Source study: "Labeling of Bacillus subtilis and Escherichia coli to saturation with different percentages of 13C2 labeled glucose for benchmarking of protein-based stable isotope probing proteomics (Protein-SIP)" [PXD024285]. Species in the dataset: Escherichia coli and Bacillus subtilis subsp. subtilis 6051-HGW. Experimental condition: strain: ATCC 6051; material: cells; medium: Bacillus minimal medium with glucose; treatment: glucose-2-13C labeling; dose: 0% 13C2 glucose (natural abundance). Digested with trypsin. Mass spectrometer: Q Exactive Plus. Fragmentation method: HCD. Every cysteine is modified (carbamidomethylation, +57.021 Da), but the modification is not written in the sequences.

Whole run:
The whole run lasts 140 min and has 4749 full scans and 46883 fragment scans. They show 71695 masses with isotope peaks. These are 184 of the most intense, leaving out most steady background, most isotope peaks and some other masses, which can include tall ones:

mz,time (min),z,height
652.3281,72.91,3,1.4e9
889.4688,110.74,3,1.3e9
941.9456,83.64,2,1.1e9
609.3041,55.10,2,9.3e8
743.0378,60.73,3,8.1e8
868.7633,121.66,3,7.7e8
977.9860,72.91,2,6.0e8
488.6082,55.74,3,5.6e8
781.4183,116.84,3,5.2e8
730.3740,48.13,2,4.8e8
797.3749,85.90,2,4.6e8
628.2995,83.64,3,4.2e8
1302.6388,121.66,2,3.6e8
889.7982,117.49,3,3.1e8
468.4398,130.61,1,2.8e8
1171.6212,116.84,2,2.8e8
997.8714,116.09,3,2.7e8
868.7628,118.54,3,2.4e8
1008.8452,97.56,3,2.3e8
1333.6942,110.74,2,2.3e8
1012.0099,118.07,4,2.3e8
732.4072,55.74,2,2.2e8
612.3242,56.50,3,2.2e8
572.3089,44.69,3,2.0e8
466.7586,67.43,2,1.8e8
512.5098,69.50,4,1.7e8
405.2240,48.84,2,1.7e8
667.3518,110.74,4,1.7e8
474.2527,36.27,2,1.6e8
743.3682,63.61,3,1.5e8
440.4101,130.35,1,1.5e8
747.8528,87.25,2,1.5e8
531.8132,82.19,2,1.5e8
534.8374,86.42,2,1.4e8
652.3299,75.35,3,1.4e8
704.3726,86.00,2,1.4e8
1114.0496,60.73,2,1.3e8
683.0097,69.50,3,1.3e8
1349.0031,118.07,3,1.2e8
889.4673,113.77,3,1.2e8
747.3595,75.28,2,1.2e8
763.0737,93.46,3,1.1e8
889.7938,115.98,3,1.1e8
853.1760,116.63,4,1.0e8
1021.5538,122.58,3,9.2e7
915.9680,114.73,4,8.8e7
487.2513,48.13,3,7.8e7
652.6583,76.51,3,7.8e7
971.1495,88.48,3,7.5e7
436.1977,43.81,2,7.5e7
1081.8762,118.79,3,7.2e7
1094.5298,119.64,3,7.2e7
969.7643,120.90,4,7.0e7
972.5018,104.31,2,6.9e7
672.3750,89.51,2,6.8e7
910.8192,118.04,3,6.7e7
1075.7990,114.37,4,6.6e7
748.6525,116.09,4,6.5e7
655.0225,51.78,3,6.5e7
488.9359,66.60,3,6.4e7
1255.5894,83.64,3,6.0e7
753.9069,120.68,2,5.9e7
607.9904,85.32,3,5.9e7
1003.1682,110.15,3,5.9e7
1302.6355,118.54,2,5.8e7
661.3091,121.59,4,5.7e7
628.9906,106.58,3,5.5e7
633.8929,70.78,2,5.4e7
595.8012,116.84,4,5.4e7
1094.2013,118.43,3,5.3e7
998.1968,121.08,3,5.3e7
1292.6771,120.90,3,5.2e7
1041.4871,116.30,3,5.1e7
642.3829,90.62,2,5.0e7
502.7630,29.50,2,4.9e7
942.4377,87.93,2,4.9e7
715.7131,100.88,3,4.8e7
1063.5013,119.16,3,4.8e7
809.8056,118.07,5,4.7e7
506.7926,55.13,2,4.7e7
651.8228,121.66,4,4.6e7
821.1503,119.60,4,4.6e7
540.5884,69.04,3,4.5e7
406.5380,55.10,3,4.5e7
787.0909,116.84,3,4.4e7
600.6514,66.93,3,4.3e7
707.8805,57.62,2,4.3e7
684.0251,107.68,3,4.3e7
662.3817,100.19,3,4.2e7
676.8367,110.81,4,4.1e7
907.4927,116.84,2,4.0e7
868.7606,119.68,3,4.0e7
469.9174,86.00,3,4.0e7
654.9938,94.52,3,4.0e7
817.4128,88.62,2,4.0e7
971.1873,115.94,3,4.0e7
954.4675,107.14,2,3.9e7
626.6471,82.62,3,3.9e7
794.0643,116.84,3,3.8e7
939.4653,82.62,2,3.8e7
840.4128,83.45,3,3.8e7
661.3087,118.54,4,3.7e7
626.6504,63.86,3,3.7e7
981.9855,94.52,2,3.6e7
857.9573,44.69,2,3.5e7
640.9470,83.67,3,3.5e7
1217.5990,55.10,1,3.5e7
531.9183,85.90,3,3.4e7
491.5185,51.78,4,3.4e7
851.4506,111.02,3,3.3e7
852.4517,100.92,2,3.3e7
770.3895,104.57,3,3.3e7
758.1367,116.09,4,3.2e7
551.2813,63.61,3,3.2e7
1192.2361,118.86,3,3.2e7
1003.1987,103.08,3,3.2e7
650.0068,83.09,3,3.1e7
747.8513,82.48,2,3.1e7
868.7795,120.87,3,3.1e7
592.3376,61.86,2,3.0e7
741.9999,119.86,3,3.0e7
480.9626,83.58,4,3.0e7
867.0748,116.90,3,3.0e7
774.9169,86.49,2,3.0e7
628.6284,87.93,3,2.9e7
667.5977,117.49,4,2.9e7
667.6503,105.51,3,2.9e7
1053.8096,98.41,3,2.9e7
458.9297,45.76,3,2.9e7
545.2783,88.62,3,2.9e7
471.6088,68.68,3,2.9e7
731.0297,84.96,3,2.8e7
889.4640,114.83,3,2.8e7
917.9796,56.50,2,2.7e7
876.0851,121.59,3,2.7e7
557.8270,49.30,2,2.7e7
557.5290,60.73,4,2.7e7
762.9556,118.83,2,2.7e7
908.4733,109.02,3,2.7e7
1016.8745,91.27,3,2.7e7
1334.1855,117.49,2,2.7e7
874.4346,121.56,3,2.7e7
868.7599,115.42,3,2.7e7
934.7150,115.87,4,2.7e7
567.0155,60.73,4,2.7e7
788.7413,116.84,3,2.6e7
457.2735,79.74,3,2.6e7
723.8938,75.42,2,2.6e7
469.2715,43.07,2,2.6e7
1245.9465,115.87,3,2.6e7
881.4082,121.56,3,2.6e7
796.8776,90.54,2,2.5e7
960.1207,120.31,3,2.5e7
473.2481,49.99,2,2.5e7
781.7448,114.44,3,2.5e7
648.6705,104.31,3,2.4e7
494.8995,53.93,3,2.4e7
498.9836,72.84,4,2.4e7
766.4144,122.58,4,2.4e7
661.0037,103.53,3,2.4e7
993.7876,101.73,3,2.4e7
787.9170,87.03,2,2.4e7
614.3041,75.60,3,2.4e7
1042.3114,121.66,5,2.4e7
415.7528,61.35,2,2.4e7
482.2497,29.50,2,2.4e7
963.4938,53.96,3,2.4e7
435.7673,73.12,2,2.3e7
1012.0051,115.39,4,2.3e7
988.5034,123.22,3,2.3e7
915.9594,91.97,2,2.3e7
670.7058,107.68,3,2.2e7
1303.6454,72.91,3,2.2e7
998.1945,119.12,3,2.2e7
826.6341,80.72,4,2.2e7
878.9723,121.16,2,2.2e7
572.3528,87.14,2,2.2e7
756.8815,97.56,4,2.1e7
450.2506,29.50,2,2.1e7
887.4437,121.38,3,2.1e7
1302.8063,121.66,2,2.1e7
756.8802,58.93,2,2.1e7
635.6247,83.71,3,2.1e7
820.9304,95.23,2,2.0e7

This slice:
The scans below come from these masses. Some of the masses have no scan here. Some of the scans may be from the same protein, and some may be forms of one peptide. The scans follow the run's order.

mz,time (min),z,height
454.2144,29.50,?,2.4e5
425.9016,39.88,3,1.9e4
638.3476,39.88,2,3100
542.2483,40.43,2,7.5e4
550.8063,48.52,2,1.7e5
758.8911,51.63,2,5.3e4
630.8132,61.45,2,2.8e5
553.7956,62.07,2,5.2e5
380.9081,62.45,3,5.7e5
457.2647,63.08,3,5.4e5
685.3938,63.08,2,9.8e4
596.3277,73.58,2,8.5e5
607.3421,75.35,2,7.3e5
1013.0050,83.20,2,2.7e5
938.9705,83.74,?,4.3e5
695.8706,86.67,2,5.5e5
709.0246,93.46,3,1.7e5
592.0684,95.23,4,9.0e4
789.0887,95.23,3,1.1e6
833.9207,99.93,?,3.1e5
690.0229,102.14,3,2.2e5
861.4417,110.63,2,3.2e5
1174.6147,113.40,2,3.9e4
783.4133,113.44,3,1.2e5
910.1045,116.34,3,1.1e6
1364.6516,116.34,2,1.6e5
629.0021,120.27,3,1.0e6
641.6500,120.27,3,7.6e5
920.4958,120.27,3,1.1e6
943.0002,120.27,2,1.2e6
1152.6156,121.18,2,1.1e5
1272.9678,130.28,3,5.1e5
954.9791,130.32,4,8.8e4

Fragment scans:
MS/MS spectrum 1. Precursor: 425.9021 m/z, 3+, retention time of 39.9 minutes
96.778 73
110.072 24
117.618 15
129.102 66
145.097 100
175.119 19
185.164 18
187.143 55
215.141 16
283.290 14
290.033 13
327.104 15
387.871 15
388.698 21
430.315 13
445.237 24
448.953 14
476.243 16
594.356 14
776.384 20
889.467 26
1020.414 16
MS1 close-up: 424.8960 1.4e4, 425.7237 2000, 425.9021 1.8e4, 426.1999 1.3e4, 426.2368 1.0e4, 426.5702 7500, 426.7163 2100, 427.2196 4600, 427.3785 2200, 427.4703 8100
Matches: {"TATIIDGKETAR": "highly likely, 90%"}
Protein: Bifunctional protein FolD (folD, P54382)
Peak annotations:
145.097: a2
175.119: y1
388.698: y7^2+
445.237: y8^2+
476.243: y4
776.384: y7
889.467: y8

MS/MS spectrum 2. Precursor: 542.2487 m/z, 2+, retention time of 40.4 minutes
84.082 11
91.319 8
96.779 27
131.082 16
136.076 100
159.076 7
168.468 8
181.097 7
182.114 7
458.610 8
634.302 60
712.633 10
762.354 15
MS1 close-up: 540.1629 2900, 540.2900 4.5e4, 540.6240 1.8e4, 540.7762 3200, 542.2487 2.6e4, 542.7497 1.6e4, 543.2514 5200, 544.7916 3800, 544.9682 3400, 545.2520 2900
Matches: {"SAYQAMQER": "highly likely, 90%"}
Protein: ATP synthase gamma chain (atpG, P37810)
Peak annotations:
131.082: a2
136.076: Imm-Y
159.076: b2
634.302: y5
762.354: y6

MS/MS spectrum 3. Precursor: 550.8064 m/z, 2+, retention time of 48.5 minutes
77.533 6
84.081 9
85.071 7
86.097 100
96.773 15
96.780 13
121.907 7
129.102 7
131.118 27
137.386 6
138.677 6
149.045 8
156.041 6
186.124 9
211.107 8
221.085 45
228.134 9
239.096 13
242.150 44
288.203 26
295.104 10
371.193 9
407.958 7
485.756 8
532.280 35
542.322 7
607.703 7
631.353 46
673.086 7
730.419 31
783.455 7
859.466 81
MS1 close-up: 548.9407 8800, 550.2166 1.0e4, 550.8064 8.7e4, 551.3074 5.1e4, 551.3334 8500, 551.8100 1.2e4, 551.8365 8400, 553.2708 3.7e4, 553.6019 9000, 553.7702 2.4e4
Matches: {"IQEVVSNVGR": "highly likely, 90%"}
Protein: ATP synthase gamma chain (atpG, P37810)
Peak annotations:
86.097: Imm-L/I
242.150: b2
371.193: b3
485.756: y9-NH3^2+
532.280: y5
631.353: y6
730.419: y7
859.466: y8

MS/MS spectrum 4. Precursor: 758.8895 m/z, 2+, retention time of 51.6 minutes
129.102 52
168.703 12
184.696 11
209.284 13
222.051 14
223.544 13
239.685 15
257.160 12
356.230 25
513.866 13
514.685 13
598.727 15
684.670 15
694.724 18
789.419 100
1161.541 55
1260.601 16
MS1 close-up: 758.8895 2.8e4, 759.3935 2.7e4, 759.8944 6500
Matches: {"AGKVENEPGFEAIR": "about even, 60%", "something unlisted": "about even, 40%"}
Protein: Heme-degrading monooxygenase HmoB (hmoB, P38049), if the peptide is right
Peak annotations:
257.160: b3
356.230: b4
789.419: y7
1161.541: y10
1260.601: y11

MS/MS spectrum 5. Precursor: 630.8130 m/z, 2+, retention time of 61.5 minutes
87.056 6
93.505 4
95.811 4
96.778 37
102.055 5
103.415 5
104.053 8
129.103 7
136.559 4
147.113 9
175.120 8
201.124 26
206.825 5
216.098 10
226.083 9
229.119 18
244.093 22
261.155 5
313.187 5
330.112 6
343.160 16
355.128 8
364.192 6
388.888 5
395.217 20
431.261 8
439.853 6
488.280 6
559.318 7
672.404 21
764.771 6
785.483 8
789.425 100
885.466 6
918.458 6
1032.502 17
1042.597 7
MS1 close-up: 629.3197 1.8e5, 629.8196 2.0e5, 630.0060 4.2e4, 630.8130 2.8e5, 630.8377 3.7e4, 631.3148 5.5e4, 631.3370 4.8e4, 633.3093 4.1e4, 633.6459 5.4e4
Matches: {"VENEPGFEAIR": "almost certain, 99%"}
Protein: Heme-degrading monooxygenase HmoB (hmoB, P38049)
Peak annotations:
87.056: Imm-N
102.055: Imm-E
175.120: y1
201.124: a2
216.098: internal-EN-CO
226.083: internal-EN-H2O
229.119: b2
244.093: internal-EN
343.160: b3
395.217: y7^2+
488.280: y4
789.425: y7
918.458: y8
1032.502: y9

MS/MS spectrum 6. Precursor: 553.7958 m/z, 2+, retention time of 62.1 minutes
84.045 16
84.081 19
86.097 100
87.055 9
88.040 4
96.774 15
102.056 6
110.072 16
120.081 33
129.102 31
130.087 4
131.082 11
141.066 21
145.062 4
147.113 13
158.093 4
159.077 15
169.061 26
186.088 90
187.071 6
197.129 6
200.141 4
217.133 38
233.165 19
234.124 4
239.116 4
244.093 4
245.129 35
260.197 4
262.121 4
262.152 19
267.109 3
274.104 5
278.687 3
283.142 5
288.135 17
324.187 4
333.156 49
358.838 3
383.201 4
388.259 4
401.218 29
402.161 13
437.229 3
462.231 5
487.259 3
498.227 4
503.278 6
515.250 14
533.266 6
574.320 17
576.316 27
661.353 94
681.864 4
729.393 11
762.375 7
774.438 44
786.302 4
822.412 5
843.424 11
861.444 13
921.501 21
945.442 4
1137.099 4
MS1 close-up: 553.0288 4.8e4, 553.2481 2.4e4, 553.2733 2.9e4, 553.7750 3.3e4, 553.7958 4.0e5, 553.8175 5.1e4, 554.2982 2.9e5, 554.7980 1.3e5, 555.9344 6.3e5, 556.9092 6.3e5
Matches: {"ANFISADQIK": "almost certain, 99%"}
Protein: Bifunctional protein FolD (folD, P54382)
Peak annotations:
84.045: Imm-Q-NH3
84.081: Imm-K-NH3
86.097: Imm-L/I
87.055: Imm-N
88.040: Imm-D
120.081: Imm-F
129.102: y1-H2O
130.087: y1-NH3
131.082: internal-SA-CO
141.066: internal-SA-H2O
147.113: y1
158.093: a2
159.077: internal-SA
169.061: b2-NH3
186.088: b2
187.071: internal-AD
234.124: internal-NF-CO
244.093: internal-DQ
260.197: y2
262.121: internal-NF
274.104: internal-SAD
333.156: b3
388.259: y3
402.161: internal-SADQ
503.278: y4
574.320: y5
661.353: y6
774.438: y7
921.501: y8

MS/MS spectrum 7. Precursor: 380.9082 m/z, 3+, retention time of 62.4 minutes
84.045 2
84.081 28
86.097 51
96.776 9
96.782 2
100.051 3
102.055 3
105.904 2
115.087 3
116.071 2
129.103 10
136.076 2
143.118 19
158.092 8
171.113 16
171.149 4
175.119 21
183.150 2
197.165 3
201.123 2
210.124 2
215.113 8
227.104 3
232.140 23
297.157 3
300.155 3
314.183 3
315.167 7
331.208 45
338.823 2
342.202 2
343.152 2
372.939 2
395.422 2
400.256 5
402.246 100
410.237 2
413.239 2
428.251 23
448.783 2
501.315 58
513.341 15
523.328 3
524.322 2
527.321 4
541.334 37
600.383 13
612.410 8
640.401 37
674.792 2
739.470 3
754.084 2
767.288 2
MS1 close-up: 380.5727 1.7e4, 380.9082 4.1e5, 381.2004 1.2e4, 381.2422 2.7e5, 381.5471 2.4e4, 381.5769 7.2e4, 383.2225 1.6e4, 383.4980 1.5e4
Matches: {"KADILVVAVGR": "almost certain, 99%"}
Protein: Bifunctional protein FolD (folD, P54382)
Peak annotations:
84.081: Imm-K-NH3
86.097: Imm-L/I
143.118: internal-VA-CO
158.092: y1-NH3
171.113: internal-VA
175.119: y1
215.113: y2-NH3
232.140: y2
297.157: b3-H2O
300.155: internal-ADI
314.183: y3-NH3
315.167: b3
331.208: y3
342.202: internal-DIL
400.256: a4
402.246: y4
410.237: b4-H2O
413.239: internal-ADIL
428.251: b4
501.315: y5
513.341: a5
523.328: b5-H2O
541.334: b5
600.383: y6
612.410: a6
640.401: b6
739.470: b7

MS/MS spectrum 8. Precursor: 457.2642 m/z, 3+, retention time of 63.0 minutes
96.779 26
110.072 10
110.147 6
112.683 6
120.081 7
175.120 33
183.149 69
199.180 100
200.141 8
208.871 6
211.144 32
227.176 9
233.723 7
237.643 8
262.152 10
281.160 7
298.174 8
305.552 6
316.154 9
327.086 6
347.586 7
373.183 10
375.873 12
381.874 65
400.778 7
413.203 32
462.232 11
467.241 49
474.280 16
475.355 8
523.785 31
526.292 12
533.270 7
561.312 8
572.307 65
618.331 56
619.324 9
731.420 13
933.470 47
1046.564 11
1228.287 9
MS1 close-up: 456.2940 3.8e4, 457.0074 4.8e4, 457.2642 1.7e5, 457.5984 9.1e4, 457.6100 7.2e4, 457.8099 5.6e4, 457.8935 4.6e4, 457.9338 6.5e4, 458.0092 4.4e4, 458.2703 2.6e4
Matches: {"LLPLSDLGSGGGKR": "almost certain, 99%"}
Protein: ATP synthase gamma chain (atpG, P37810)
Peak annotations:
175.120: y1
183.149: internal-LP-CO
199.180: a2
211.144: internal-LP
227.176: b2
237.643: y5^2+
281.160: y6^2+
316.154: internal-LSD
381.874: y12^3+
413.203: internal-PLSD
467.241: y10^2+
474.280: y5
523.785: y11^2+
526.292: internal-PLSDL
561.312: y6
572.307: y12^2+
618.331: y7
731.420: y8
933.470: y10
1046.564: y11

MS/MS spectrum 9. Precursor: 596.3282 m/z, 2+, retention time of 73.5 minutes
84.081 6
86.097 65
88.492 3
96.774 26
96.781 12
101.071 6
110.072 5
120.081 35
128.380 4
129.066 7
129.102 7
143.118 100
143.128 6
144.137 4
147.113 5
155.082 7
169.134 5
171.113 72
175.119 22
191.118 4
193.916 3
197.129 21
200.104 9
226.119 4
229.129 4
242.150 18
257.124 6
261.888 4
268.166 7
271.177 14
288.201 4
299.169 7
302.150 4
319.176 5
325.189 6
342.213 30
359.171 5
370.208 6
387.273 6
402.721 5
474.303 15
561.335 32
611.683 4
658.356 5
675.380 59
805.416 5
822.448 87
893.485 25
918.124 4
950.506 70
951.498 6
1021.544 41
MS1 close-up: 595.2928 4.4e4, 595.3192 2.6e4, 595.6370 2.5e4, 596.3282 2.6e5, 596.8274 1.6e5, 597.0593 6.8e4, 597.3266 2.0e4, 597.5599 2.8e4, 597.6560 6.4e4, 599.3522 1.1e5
Matches: {"GLAGAFNSSVLR": "almost certain, 99%"}
Protein: ATP synthase gamma chain (atpG, P37810)
Peak annotations:
86.097: Imm-L/I
101.071: internal-AG-CO
120.081: Imm-F
129.066: internal-AG
143.118: a2
171.113: b2
175.119: y1
200.104: internal-AGA
242.150: b3
271.177: y2-NH3
288.201: y2
299.169: b4
342.213: a5
370.208: b5
387.273: y3
402.721: y7-H2O^2+
474.303: y4
561.335: y5
658.356: y6-NH3
675.380: y6
805.416: y7-NH3
822.448: y7
893.485: y8
950.506: y9
1021.544: y10

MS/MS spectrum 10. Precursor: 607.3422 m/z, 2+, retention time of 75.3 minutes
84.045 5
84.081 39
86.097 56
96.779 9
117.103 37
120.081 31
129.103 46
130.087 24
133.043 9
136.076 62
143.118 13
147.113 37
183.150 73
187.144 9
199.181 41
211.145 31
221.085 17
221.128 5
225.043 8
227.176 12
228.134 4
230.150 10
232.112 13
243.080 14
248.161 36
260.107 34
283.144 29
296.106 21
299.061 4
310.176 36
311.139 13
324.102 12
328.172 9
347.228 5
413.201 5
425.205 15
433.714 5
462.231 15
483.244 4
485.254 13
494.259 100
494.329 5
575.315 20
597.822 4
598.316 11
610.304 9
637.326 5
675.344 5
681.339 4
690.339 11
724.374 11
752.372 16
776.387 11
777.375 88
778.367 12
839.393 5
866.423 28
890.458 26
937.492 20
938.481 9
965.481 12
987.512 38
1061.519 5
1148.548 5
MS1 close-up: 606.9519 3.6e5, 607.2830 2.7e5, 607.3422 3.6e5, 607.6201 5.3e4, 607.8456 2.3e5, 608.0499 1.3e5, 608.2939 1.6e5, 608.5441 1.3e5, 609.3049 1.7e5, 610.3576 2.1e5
Compared with scan 8, the neutral mass is about 156.10 Da lighter. Recurring here: scan 8's b2. Moved by the same mass, divided by the ion's charge: scan 8's y7 to 462.231 (y6 here), y8 to 575.315 (y7 here), y10 to 777.375 (y9 here), y11 to 890.458 (y10 here), y12^2+ to 494.259 (y11^2+ here).
Matches: {"LLPLSDLGSGGGK": "almost certain, 99%"}
Protein: ATP synthase gamma chain (atpG, P37810)
Peak annotations:
84.081: Imm-K-NH3
86.097: Imm-L/I
129.103: y1-H2O
130.087: y1-NH3
147.113: y1
199.181: a2
227.176: b2
413.201: internal-PLSD
462.231: y6
485.254: y11-H2O^2+
494.259: y11^2+
575.315: y7
690.339: y8
777.375: y9
890.458: y10
987.512: y11

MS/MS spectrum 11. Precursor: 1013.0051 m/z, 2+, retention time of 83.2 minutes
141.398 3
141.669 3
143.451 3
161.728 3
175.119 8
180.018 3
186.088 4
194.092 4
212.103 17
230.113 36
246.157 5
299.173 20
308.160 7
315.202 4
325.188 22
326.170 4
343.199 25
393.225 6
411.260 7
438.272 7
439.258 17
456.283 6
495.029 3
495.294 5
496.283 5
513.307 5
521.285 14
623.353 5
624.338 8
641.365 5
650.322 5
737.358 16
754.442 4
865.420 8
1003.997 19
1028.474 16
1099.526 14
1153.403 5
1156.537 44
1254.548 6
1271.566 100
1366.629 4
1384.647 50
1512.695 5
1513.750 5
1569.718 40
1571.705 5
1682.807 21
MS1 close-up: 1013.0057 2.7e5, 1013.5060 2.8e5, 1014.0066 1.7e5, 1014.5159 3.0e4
Matches: unidentified

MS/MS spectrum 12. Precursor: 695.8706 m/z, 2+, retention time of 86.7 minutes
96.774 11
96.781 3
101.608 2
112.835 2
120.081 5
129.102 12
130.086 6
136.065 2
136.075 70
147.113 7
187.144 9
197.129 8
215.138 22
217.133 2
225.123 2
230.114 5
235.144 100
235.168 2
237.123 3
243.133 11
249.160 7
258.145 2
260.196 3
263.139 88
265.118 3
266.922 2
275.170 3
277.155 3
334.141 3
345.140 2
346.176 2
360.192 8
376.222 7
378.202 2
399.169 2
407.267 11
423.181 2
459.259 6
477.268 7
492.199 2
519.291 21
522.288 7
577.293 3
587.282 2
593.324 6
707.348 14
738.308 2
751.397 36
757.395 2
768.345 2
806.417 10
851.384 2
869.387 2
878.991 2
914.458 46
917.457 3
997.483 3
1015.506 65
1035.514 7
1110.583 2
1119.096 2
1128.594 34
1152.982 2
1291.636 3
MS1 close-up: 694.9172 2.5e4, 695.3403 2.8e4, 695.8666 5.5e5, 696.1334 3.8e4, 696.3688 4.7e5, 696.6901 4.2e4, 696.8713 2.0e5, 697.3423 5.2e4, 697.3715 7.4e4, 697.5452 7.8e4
Matches: {"VYITYGTADFLK": "highly likely, 90%"}
Protein: Heme-degrading monooxygenase HmoB (hmoB, P38049)
Peak annotations:
120.081: Imm-F
129.102: y1-H2O
130.086: y1-NH3
136.075: Imm-Y
147.113: y1
187.144: internal-IT-CO
197.129: internal-IT-H2O
215.138: internal-IT
230.114: internal-GTA
235.144: a2
237.123: internal-TY-CO
249.160: internal-YI-CO
260.196: y2
263.139: b2
265.118: internal-TY
277.155: internal-YI
334.141: internal-ADF
345.140: internal-GTAD
360.192: internal-YIT-H2O
376.222: b3
378.202: internal-YIT
407.267: y3
459.259: b4-H2O
477.268: b4
522.288: y4
593.324: y5
751.397: y7
914.458: y8
997.483: y9-H2O
1015.506: y9
1110.583: y10-H2O
1128.594: y10
1291.636: y11

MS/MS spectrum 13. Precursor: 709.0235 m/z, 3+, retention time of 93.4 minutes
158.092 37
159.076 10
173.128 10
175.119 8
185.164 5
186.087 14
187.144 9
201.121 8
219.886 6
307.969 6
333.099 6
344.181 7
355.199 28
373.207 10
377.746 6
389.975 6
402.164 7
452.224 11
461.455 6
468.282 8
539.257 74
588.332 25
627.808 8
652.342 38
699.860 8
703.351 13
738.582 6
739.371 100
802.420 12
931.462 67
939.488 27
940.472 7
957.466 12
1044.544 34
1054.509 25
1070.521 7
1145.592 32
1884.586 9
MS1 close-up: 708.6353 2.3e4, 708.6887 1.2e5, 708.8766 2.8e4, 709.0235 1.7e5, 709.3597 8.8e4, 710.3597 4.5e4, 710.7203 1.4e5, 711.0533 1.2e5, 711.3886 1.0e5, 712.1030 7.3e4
Matches: {"NATDNAKELIDSLSLSYNR at M+1": "almost certain, 99%"}
Protein: ATP synthase gamma chain (atpG, P37810)
Peak annotations:
158.092: a2
175.119: y1
186.087: b2
402.164: b4
452.224: y3
539.257: y4
627.808: b12-H2O^2+
652.342: y5
739.371: y6
939.488: y8
957.466: b9
1054.509: y9

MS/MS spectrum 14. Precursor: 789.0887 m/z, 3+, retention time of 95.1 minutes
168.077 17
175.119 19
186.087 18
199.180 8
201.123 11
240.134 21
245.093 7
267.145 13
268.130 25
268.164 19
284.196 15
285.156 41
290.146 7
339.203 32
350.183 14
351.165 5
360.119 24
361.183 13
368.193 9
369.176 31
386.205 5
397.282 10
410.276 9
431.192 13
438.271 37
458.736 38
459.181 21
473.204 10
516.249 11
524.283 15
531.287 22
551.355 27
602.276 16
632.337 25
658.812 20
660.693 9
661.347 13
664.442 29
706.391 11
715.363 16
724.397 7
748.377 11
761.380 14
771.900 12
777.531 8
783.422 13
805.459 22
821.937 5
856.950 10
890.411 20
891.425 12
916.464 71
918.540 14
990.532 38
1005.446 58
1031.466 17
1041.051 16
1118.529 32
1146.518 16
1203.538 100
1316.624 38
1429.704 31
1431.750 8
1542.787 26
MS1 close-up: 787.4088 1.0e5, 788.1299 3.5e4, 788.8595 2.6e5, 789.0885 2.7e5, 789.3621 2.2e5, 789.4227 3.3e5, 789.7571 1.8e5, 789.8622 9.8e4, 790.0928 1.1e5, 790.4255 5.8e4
Matches: {"QGVTPGLAVILIGDDPASHSYVR": "almost certain, 99%"}
Protein: Bifunctional protein FolD (folD, P54382)
Peak annotations:
168.077: b2-H2O
175.119: y1
186.087: b2
201.123: internal-VT
267.145: b3-H2O
268.130: b3-NH3
268.164: internal-PGL
284.196: internal-LAV
285.156: b3
339.203: internal-PGLA
368.193: b4-H2O
369.176: b4-NH3
386.205: b4
397.282: internal-LAVI
438.271: internal-PGLAV
458.736: y8^2+
516.249: y9^2+
524.283: y4
551.355: internal-PGLAVI
602.276: y11^2+
658.812: y12^2+
661.347: y5
706.391: b8-H2O
715.363: y13^2+
724.397: b8
748.377: y6
771.900: y14^2+
805.459: b9-H2O
856.950: y16^2+
916.464: y8
918.540: b10-H2O
990.532: y19^2+
1041.051: y20^2+
1146.518: y10
1203.538: y11
1316.624: y12
1429.704: y13
1542.787: y14

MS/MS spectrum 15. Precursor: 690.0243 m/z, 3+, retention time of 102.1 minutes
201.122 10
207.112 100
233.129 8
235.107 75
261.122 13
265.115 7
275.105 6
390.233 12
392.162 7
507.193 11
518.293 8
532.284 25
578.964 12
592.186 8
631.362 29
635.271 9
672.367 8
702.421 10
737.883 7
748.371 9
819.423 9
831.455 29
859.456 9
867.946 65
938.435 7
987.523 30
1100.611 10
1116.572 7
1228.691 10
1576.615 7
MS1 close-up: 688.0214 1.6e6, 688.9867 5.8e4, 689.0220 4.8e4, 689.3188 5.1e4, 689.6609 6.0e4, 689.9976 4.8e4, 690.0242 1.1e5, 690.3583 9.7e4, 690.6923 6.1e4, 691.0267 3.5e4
Compared with scan 3, the neutral mass is about 967.45 Da heavier. The peaks in common include that scan's y5, y6 and y8.
Matches: {"SFVPYMDKIQEVVSNVGR": "almost certain, 99%"}
Protein: ATP synthase gamma chain (atpG, P37810)
Peak annotations:
207.112: a2
233.129: internal-PY-CO
235.107: b2
261.122: internal-PY
392.162: internal-PYM
507.193: internal-PYMD
532.284: y5
578.964: y15^3+
631.362: y6
672.367: y12^2+
737.883: y13^2+
748.371: internal-PYMDKI
819.423: y14^2+
859.456: y8
867.946: y15^2+
987.523: y9
1100.611: y10
1228.691: y11

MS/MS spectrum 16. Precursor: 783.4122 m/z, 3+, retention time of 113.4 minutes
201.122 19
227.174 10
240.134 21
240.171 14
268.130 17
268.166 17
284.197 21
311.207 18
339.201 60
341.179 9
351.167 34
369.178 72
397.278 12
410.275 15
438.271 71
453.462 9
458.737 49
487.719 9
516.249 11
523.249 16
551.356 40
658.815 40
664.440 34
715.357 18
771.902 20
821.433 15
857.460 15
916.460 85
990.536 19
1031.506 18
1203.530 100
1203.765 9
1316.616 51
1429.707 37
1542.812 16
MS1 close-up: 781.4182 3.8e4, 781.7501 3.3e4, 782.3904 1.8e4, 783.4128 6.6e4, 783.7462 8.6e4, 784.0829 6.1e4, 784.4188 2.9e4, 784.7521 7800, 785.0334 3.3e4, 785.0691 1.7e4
Compared with scan 14, this peptide measures about 17.03 Da lighter. Recurring here: that scan's y11, y12, y12^2+, y13, y13^2+, y14, y14^2+ and y19^2+. Shifted by that mass: scan 14's b3 to 268.130, b4 to 369.178.
Matches: {"(pyro)-QGVTPGLAVILIGDDPASHSYVR": "highly likely, 90%"}
Protein: Bifunctional protein FolD (folD, P54382)
Peak annotations:
201.122: internal-VT
227.174: internal-IL
240.134: a3
268.130: b3
268.166: internal-PGL
284.197: internal-LAV
339.201: internal-PGLA
351.167: b4-H2O
369.178: b4
397.278: internal-LAVI
438.271: internal-PGLAV
458.737: y8^2+
516.249: y9^2+
523.249: b6
551.356: internal-PGLAVI
658.815: y12^2+
715.357: y13^2+
771.902: y14^2+
821.433: y15^2+
916.460: y8
990.536: y19^2+
1031.506: y9
1203.530: y11
1316.616: y12
1429.707: y13
1542.812: y14

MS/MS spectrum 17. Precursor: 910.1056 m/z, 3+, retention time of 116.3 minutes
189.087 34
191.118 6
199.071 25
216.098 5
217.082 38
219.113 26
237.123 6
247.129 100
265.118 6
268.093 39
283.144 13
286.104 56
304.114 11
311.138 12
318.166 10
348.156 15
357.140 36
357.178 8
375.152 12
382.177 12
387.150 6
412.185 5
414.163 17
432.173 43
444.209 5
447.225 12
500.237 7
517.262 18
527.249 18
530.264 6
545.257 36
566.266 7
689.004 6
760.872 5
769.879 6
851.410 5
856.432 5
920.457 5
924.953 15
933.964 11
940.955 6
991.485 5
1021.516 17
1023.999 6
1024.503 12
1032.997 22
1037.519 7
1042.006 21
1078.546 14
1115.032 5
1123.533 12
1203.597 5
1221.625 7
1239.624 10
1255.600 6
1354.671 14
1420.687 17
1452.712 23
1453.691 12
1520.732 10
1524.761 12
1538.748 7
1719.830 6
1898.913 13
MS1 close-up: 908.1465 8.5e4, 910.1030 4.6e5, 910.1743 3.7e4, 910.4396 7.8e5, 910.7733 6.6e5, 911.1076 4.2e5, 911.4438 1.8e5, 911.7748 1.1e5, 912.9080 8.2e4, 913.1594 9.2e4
Matches: {"DTSAGIDTTSIFSRPSYVTTYFAVE": "highly likely, 90%"}
Protein: Heme-degrading monooxygenase HmoB (hmoB, P38049)
Peak annotations:
189.087: a2
191.118: internal-FA-CO
199.071: b2-H2O
216.098: internal-SAG
217.082: b2
219.113: internal-FA
237.123: internal-TY-CO
247.129: y2
265.118: internal-TY
283.144: internal-YF-CO
286.104: b3-H2O
304.114: b3
311.138: internal-YF
318.166: y3
348.156: internal-PSY
357.140: b4-H2O
357.178: internal-AGID
375.152: b4
382.177: internal-YFA
412.185: internal-TYF
414.163: b5-H2O
432.173: b5
447.225: y4-H2O
517.262: a6
527.249: b6-H2O
545.257: b6
933.964: y16^2+
940.955: b18-H2O^2+
991.485: b19-H2O^2+
1042.006: b20-H2O^2+
1123.533: b21-H2O^2+
1898.913: b18

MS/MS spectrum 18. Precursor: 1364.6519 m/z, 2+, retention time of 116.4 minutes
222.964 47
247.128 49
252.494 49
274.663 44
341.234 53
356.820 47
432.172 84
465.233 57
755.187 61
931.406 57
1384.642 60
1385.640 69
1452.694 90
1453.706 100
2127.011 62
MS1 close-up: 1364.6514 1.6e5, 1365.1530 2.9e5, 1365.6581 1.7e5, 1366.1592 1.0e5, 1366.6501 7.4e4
Matches: {"DTSAGIDTTSIFSRPSYVTTYFAVE": "about even, 60%", "something unlisted": "about even, 40%"}
Protein: Heme-degrading monooxygenase HmoB (hmoB, P38049), if the peptide is right
Peak annotations:
247.128: y2
432.172: b5
465.233: y4
931.406: b10-H2O
1452.694: b14
1453.706: b14 M+1

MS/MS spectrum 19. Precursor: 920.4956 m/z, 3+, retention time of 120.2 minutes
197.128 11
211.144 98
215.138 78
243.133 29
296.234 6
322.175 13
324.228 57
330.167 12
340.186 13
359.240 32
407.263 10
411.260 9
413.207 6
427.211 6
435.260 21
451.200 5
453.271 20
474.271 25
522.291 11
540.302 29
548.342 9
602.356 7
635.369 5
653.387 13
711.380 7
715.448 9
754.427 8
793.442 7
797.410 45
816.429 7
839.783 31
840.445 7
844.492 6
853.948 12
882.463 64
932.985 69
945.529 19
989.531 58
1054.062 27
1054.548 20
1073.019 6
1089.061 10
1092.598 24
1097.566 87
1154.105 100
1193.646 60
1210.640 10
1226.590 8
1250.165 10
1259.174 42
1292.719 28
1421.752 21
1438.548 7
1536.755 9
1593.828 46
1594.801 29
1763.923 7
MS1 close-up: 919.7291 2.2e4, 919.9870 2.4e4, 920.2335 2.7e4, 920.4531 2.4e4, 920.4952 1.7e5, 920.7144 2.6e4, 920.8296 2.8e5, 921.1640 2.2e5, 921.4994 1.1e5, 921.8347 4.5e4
Matches: {"EIPIISELTGLGDEVTFTEIKDLAR": "almost certain, 99%"}
Protein: ATP synthase gamma chain (atpG, P37810)
Peak annotations:
211.144: internal-IP
215.138: a2
243.133: b2
322.175: b3-H2O
324.228: internal-IPI
330.167: internal-ISE
340.186: b3
359.240: y3
411.260: internal-PIIS
435.260: b4-H2O
453.271: b4
474.271: y4
540.302: internal-PIISE
548.342: b5-H2O
602.356: y5
635.369: b6-H2O
653.387: b6
711.380: y12^2+
715.448: y6
797.410: y14^2+
839.783: y23^3+
844.492: y7
853.948: y15^2+
882.463: y16^2+
932.985: y17^2+
945.529: y8
989.531: y18^2+
1054.062: y19^2+
1089.061: y20-NH3^2+
1092.598: y9
1097.566: y20^2+
1154.105: y21^2+
1193.646: y10
1210.640: y22^2+
1250.165: y23-H2O^2+
1259.174: y23^2+
1292.719: y11
1421.752: y12
1593.828: y14
1763.923: y16

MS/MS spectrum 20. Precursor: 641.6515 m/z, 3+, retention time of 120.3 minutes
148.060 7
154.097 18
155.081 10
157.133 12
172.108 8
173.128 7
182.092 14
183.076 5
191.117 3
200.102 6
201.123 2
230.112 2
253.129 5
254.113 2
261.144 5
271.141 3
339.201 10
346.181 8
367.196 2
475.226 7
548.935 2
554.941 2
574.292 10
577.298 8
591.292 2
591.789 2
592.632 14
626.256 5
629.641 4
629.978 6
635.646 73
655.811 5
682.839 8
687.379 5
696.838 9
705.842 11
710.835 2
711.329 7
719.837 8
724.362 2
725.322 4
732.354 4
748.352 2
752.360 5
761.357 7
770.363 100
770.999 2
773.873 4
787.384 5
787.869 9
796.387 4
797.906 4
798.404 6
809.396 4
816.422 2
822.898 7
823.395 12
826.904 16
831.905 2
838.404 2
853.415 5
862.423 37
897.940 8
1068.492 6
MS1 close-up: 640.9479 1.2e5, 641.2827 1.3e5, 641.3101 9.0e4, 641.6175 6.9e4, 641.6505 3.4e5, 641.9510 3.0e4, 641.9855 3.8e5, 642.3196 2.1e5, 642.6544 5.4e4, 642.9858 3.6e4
Matches: no peptide assigned

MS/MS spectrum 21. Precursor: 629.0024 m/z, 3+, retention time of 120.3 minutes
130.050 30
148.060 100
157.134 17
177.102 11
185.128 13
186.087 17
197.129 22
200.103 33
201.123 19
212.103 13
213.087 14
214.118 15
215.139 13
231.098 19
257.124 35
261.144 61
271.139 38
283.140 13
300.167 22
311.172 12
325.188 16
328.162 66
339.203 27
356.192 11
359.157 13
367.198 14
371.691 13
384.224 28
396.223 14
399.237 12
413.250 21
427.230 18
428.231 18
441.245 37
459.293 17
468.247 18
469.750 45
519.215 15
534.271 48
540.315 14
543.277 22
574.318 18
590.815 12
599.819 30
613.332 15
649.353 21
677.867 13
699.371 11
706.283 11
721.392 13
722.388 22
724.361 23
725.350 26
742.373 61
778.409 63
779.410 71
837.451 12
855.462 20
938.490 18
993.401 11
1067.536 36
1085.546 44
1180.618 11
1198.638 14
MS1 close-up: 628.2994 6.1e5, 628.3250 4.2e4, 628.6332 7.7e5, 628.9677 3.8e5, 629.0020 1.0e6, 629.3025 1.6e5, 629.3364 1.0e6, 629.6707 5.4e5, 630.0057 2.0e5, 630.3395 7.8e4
Matches: {"QAAITQEITEIVGGAAALE": "almost certain, 99%"}
Protein: ATP synthase gamma chain (atpG, P37810)
Peak annotations:
130.050: y1-H2O
148.060: y1
186.087: internal-GGA
200.103: b2
214.118: internal-VGG
257.124: internal-GGAA
261.144: y2
271.139: b3
359.157: internal-TQE
367.198: b4-NH3
384.224: b4
468.247: b5-NH3
613.332: b6
724.361: b7-H2O
725.350: b7-NH3
742.373: b7
837.451: b8-H2O
855.462: b8
938.490: b9-H2O
1067.536: b10-H2O
1085.546: b10
1180.618: b11-H2O
1198.638: b11
Probably co-isolated: FADNAADTADIGFDAQLK, charge 3, m/z 628.30; its peaks: y4 459.293, y5 574.318, y6 721.392, y7 778.409

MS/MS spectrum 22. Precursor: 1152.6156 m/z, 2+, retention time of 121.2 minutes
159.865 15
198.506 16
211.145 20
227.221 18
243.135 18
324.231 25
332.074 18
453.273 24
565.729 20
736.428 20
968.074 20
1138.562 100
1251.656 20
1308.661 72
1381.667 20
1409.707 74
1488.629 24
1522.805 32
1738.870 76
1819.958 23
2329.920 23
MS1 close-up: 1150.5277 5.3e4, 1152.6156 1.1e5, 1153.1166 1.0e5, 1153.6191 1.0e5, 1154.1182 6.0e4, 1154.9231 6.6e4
Relative to scan 19, this peptide measures about 455.25 Da lighter. Shared peaks include that scan's b2 and b4. Moved by the same mass: scan 19's y14 to 1138.562 (y10 here), y16 to 1308.661 (y12 here).
Matches: {"EIPIISELTGLGDEVTFTEIK": "highly likely, 90%"}
Protein: ATP synthase gamma chain (atpG, P37810)
Peak annotations:
211.145: internal-IP
243.135: b2
324.231: internal-IPI
453.273: b4
1138.562: y10
1251.656: y11
1308.661: y12
1409.707: y13
1522.805: y14
1738.870: y16

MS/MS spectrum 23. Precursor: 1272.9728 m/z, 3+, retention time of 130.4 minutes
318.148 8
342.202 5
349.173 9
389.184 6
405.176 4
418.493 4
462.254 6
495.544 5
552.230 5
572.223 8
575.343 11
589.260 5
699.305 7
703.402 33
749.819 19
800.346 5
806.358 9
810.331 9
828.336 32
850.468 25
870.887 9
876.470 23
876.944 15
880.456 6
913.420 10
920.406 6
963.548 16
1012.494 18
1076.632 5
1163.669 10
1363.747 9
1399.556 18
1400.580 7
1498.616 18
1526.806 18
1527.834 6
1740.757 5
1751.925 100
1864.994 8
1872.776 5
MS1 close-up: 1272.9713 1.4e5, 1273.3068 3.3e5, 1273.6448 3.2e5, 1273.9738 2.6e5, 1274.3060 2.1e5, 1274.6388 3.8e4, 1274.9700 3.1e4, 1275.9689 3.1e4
Matches: {"TASYEFEPSEEEVLEVLLPQYAESLIFGALLDSK": "almost certain, 99%"}
Protein: ATP synthase gamma chain (atpG, P37810)
Peak annotations:
342.202: internal-EVL
349.173: y3
389.184: internal-PQY
405.176: b4-H2O
462.254: y4
552.230: b5
572.223: internal-PSEEE
575.343: y5
589.260: internal-PQYAE
699.305: b6
703.402: y7
800.346: a7
810.331: b7-H2O
828.336: b7
850.468: y8
876.470: y16^2+
963.548: y9
1076.632: y10
1163.669: y11
1363.747: y13
1399.556: b12
1498.616: b13
1526.806: y14
1740.757: b15
1751.925: y16
1864.994: y17

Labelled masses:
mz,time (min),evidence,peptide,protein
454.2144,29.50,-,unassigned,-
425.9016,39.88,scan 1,TATIIDGKETAR,folD
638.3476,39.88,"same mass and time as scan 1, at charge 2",TATIIDGKETAR,folD
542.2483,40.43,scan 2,SAYQAMQER,atpG
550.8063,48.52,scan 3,IQEVVSNVGR,atpG
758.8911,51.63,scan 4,AGKVENEPGFEAIR (uncertain),"hmoB, if the peptide is right"
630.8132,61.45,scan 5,VENEPGFEAIR,hmoB
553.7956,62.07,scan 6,ANFISADQIK,folD
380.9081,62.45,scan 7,KADILVVAVGR,folD
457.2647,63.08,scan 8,LLPLSDLGSGGGKR,atpG
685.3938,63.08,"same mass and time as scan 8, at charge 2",LLPLSDLGSGGGKR,atpG
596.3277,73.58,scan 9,GLAGAFNSSVLR,atpG
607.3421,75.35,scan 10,LLPLSDLGSGGGK,atpG
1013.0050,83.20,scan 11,unassigned,-
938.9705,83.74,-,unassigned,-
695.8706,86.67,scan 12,VYITYGTADFLK,hmoB
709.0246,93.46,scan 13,NATDNAKELIDSLSLSYNR at M+1,atpG
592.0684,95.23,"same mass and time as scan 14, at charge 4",QGVTPGLAVILIGDDPASHSYVR,folD
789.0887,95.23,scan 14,QGVTPGLAVILIGDDPASHSYVR,folD
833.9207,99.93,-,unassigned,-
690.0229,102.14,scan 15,SFVPYMDKIQEVVSNVGR,atpG
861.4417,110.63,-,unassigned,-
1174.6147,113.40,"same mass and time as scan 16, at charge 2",(pyro)-QGVTPGLAVILIGDDPASHSYVR,folD
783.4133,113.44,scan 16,(pyro)-QGVTPGLAVILIGDDPASHSYVR,folD
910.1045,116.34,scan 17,DTSAGIDTTSIFSRPSYVTTYFAVE,hmoB
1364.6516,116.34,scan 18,DTSAGIDTTSIFSRPSYVTTYFAVE (uncertain),"hmoB, if the peptide is right"
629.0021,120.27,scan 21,QAAITQEITEIVGGAAALE,atpG
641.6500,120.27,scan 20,unassigned,-
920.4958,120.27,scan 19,EIPIISELTGLGDEVTFTEIKDLAR,atpG
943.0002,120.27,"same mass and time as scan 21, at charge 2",QAAITQEITEIVGGAAALE,atpG
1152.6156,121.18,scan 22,EIPIISELTGLGDEVTFTEIK,atpG
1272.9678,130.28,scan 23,TASYEFEPSEEEVLEVLLPQYAESLIFGALLDSK,atpG
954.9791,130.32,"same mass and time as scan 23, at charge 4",TASYEFEPSEEEVLEVLLPQYAESLIFGALLDSK,atpG

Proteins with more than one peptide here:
- Scans 1, 6, 7, 14 and 16: 4 peptides of Bifunctional protein FolD (folD, P54382). These scans cover residues 2-13, 29-51 and 201-221 of its 283 residues.
- Scans 2, 3, 8, 9, 10, 13, 15, 19, 21, 22 and 23: 11 peptides of ATP synthase gamma chain (atpG, P37810). These scans cover residues 41-58, 86-106, 130-154, 188-235, 248-266 and 269-287 of its 287 residues.
- Scans 5, 12 and 17: 3 peptides of Heme-degrading monooxygenase HmoB (hmoB, P38049). These scans cover residues 3-14, 93-103 and 142-166 of its 166 residues. Scans 4 and 18 may belong here too.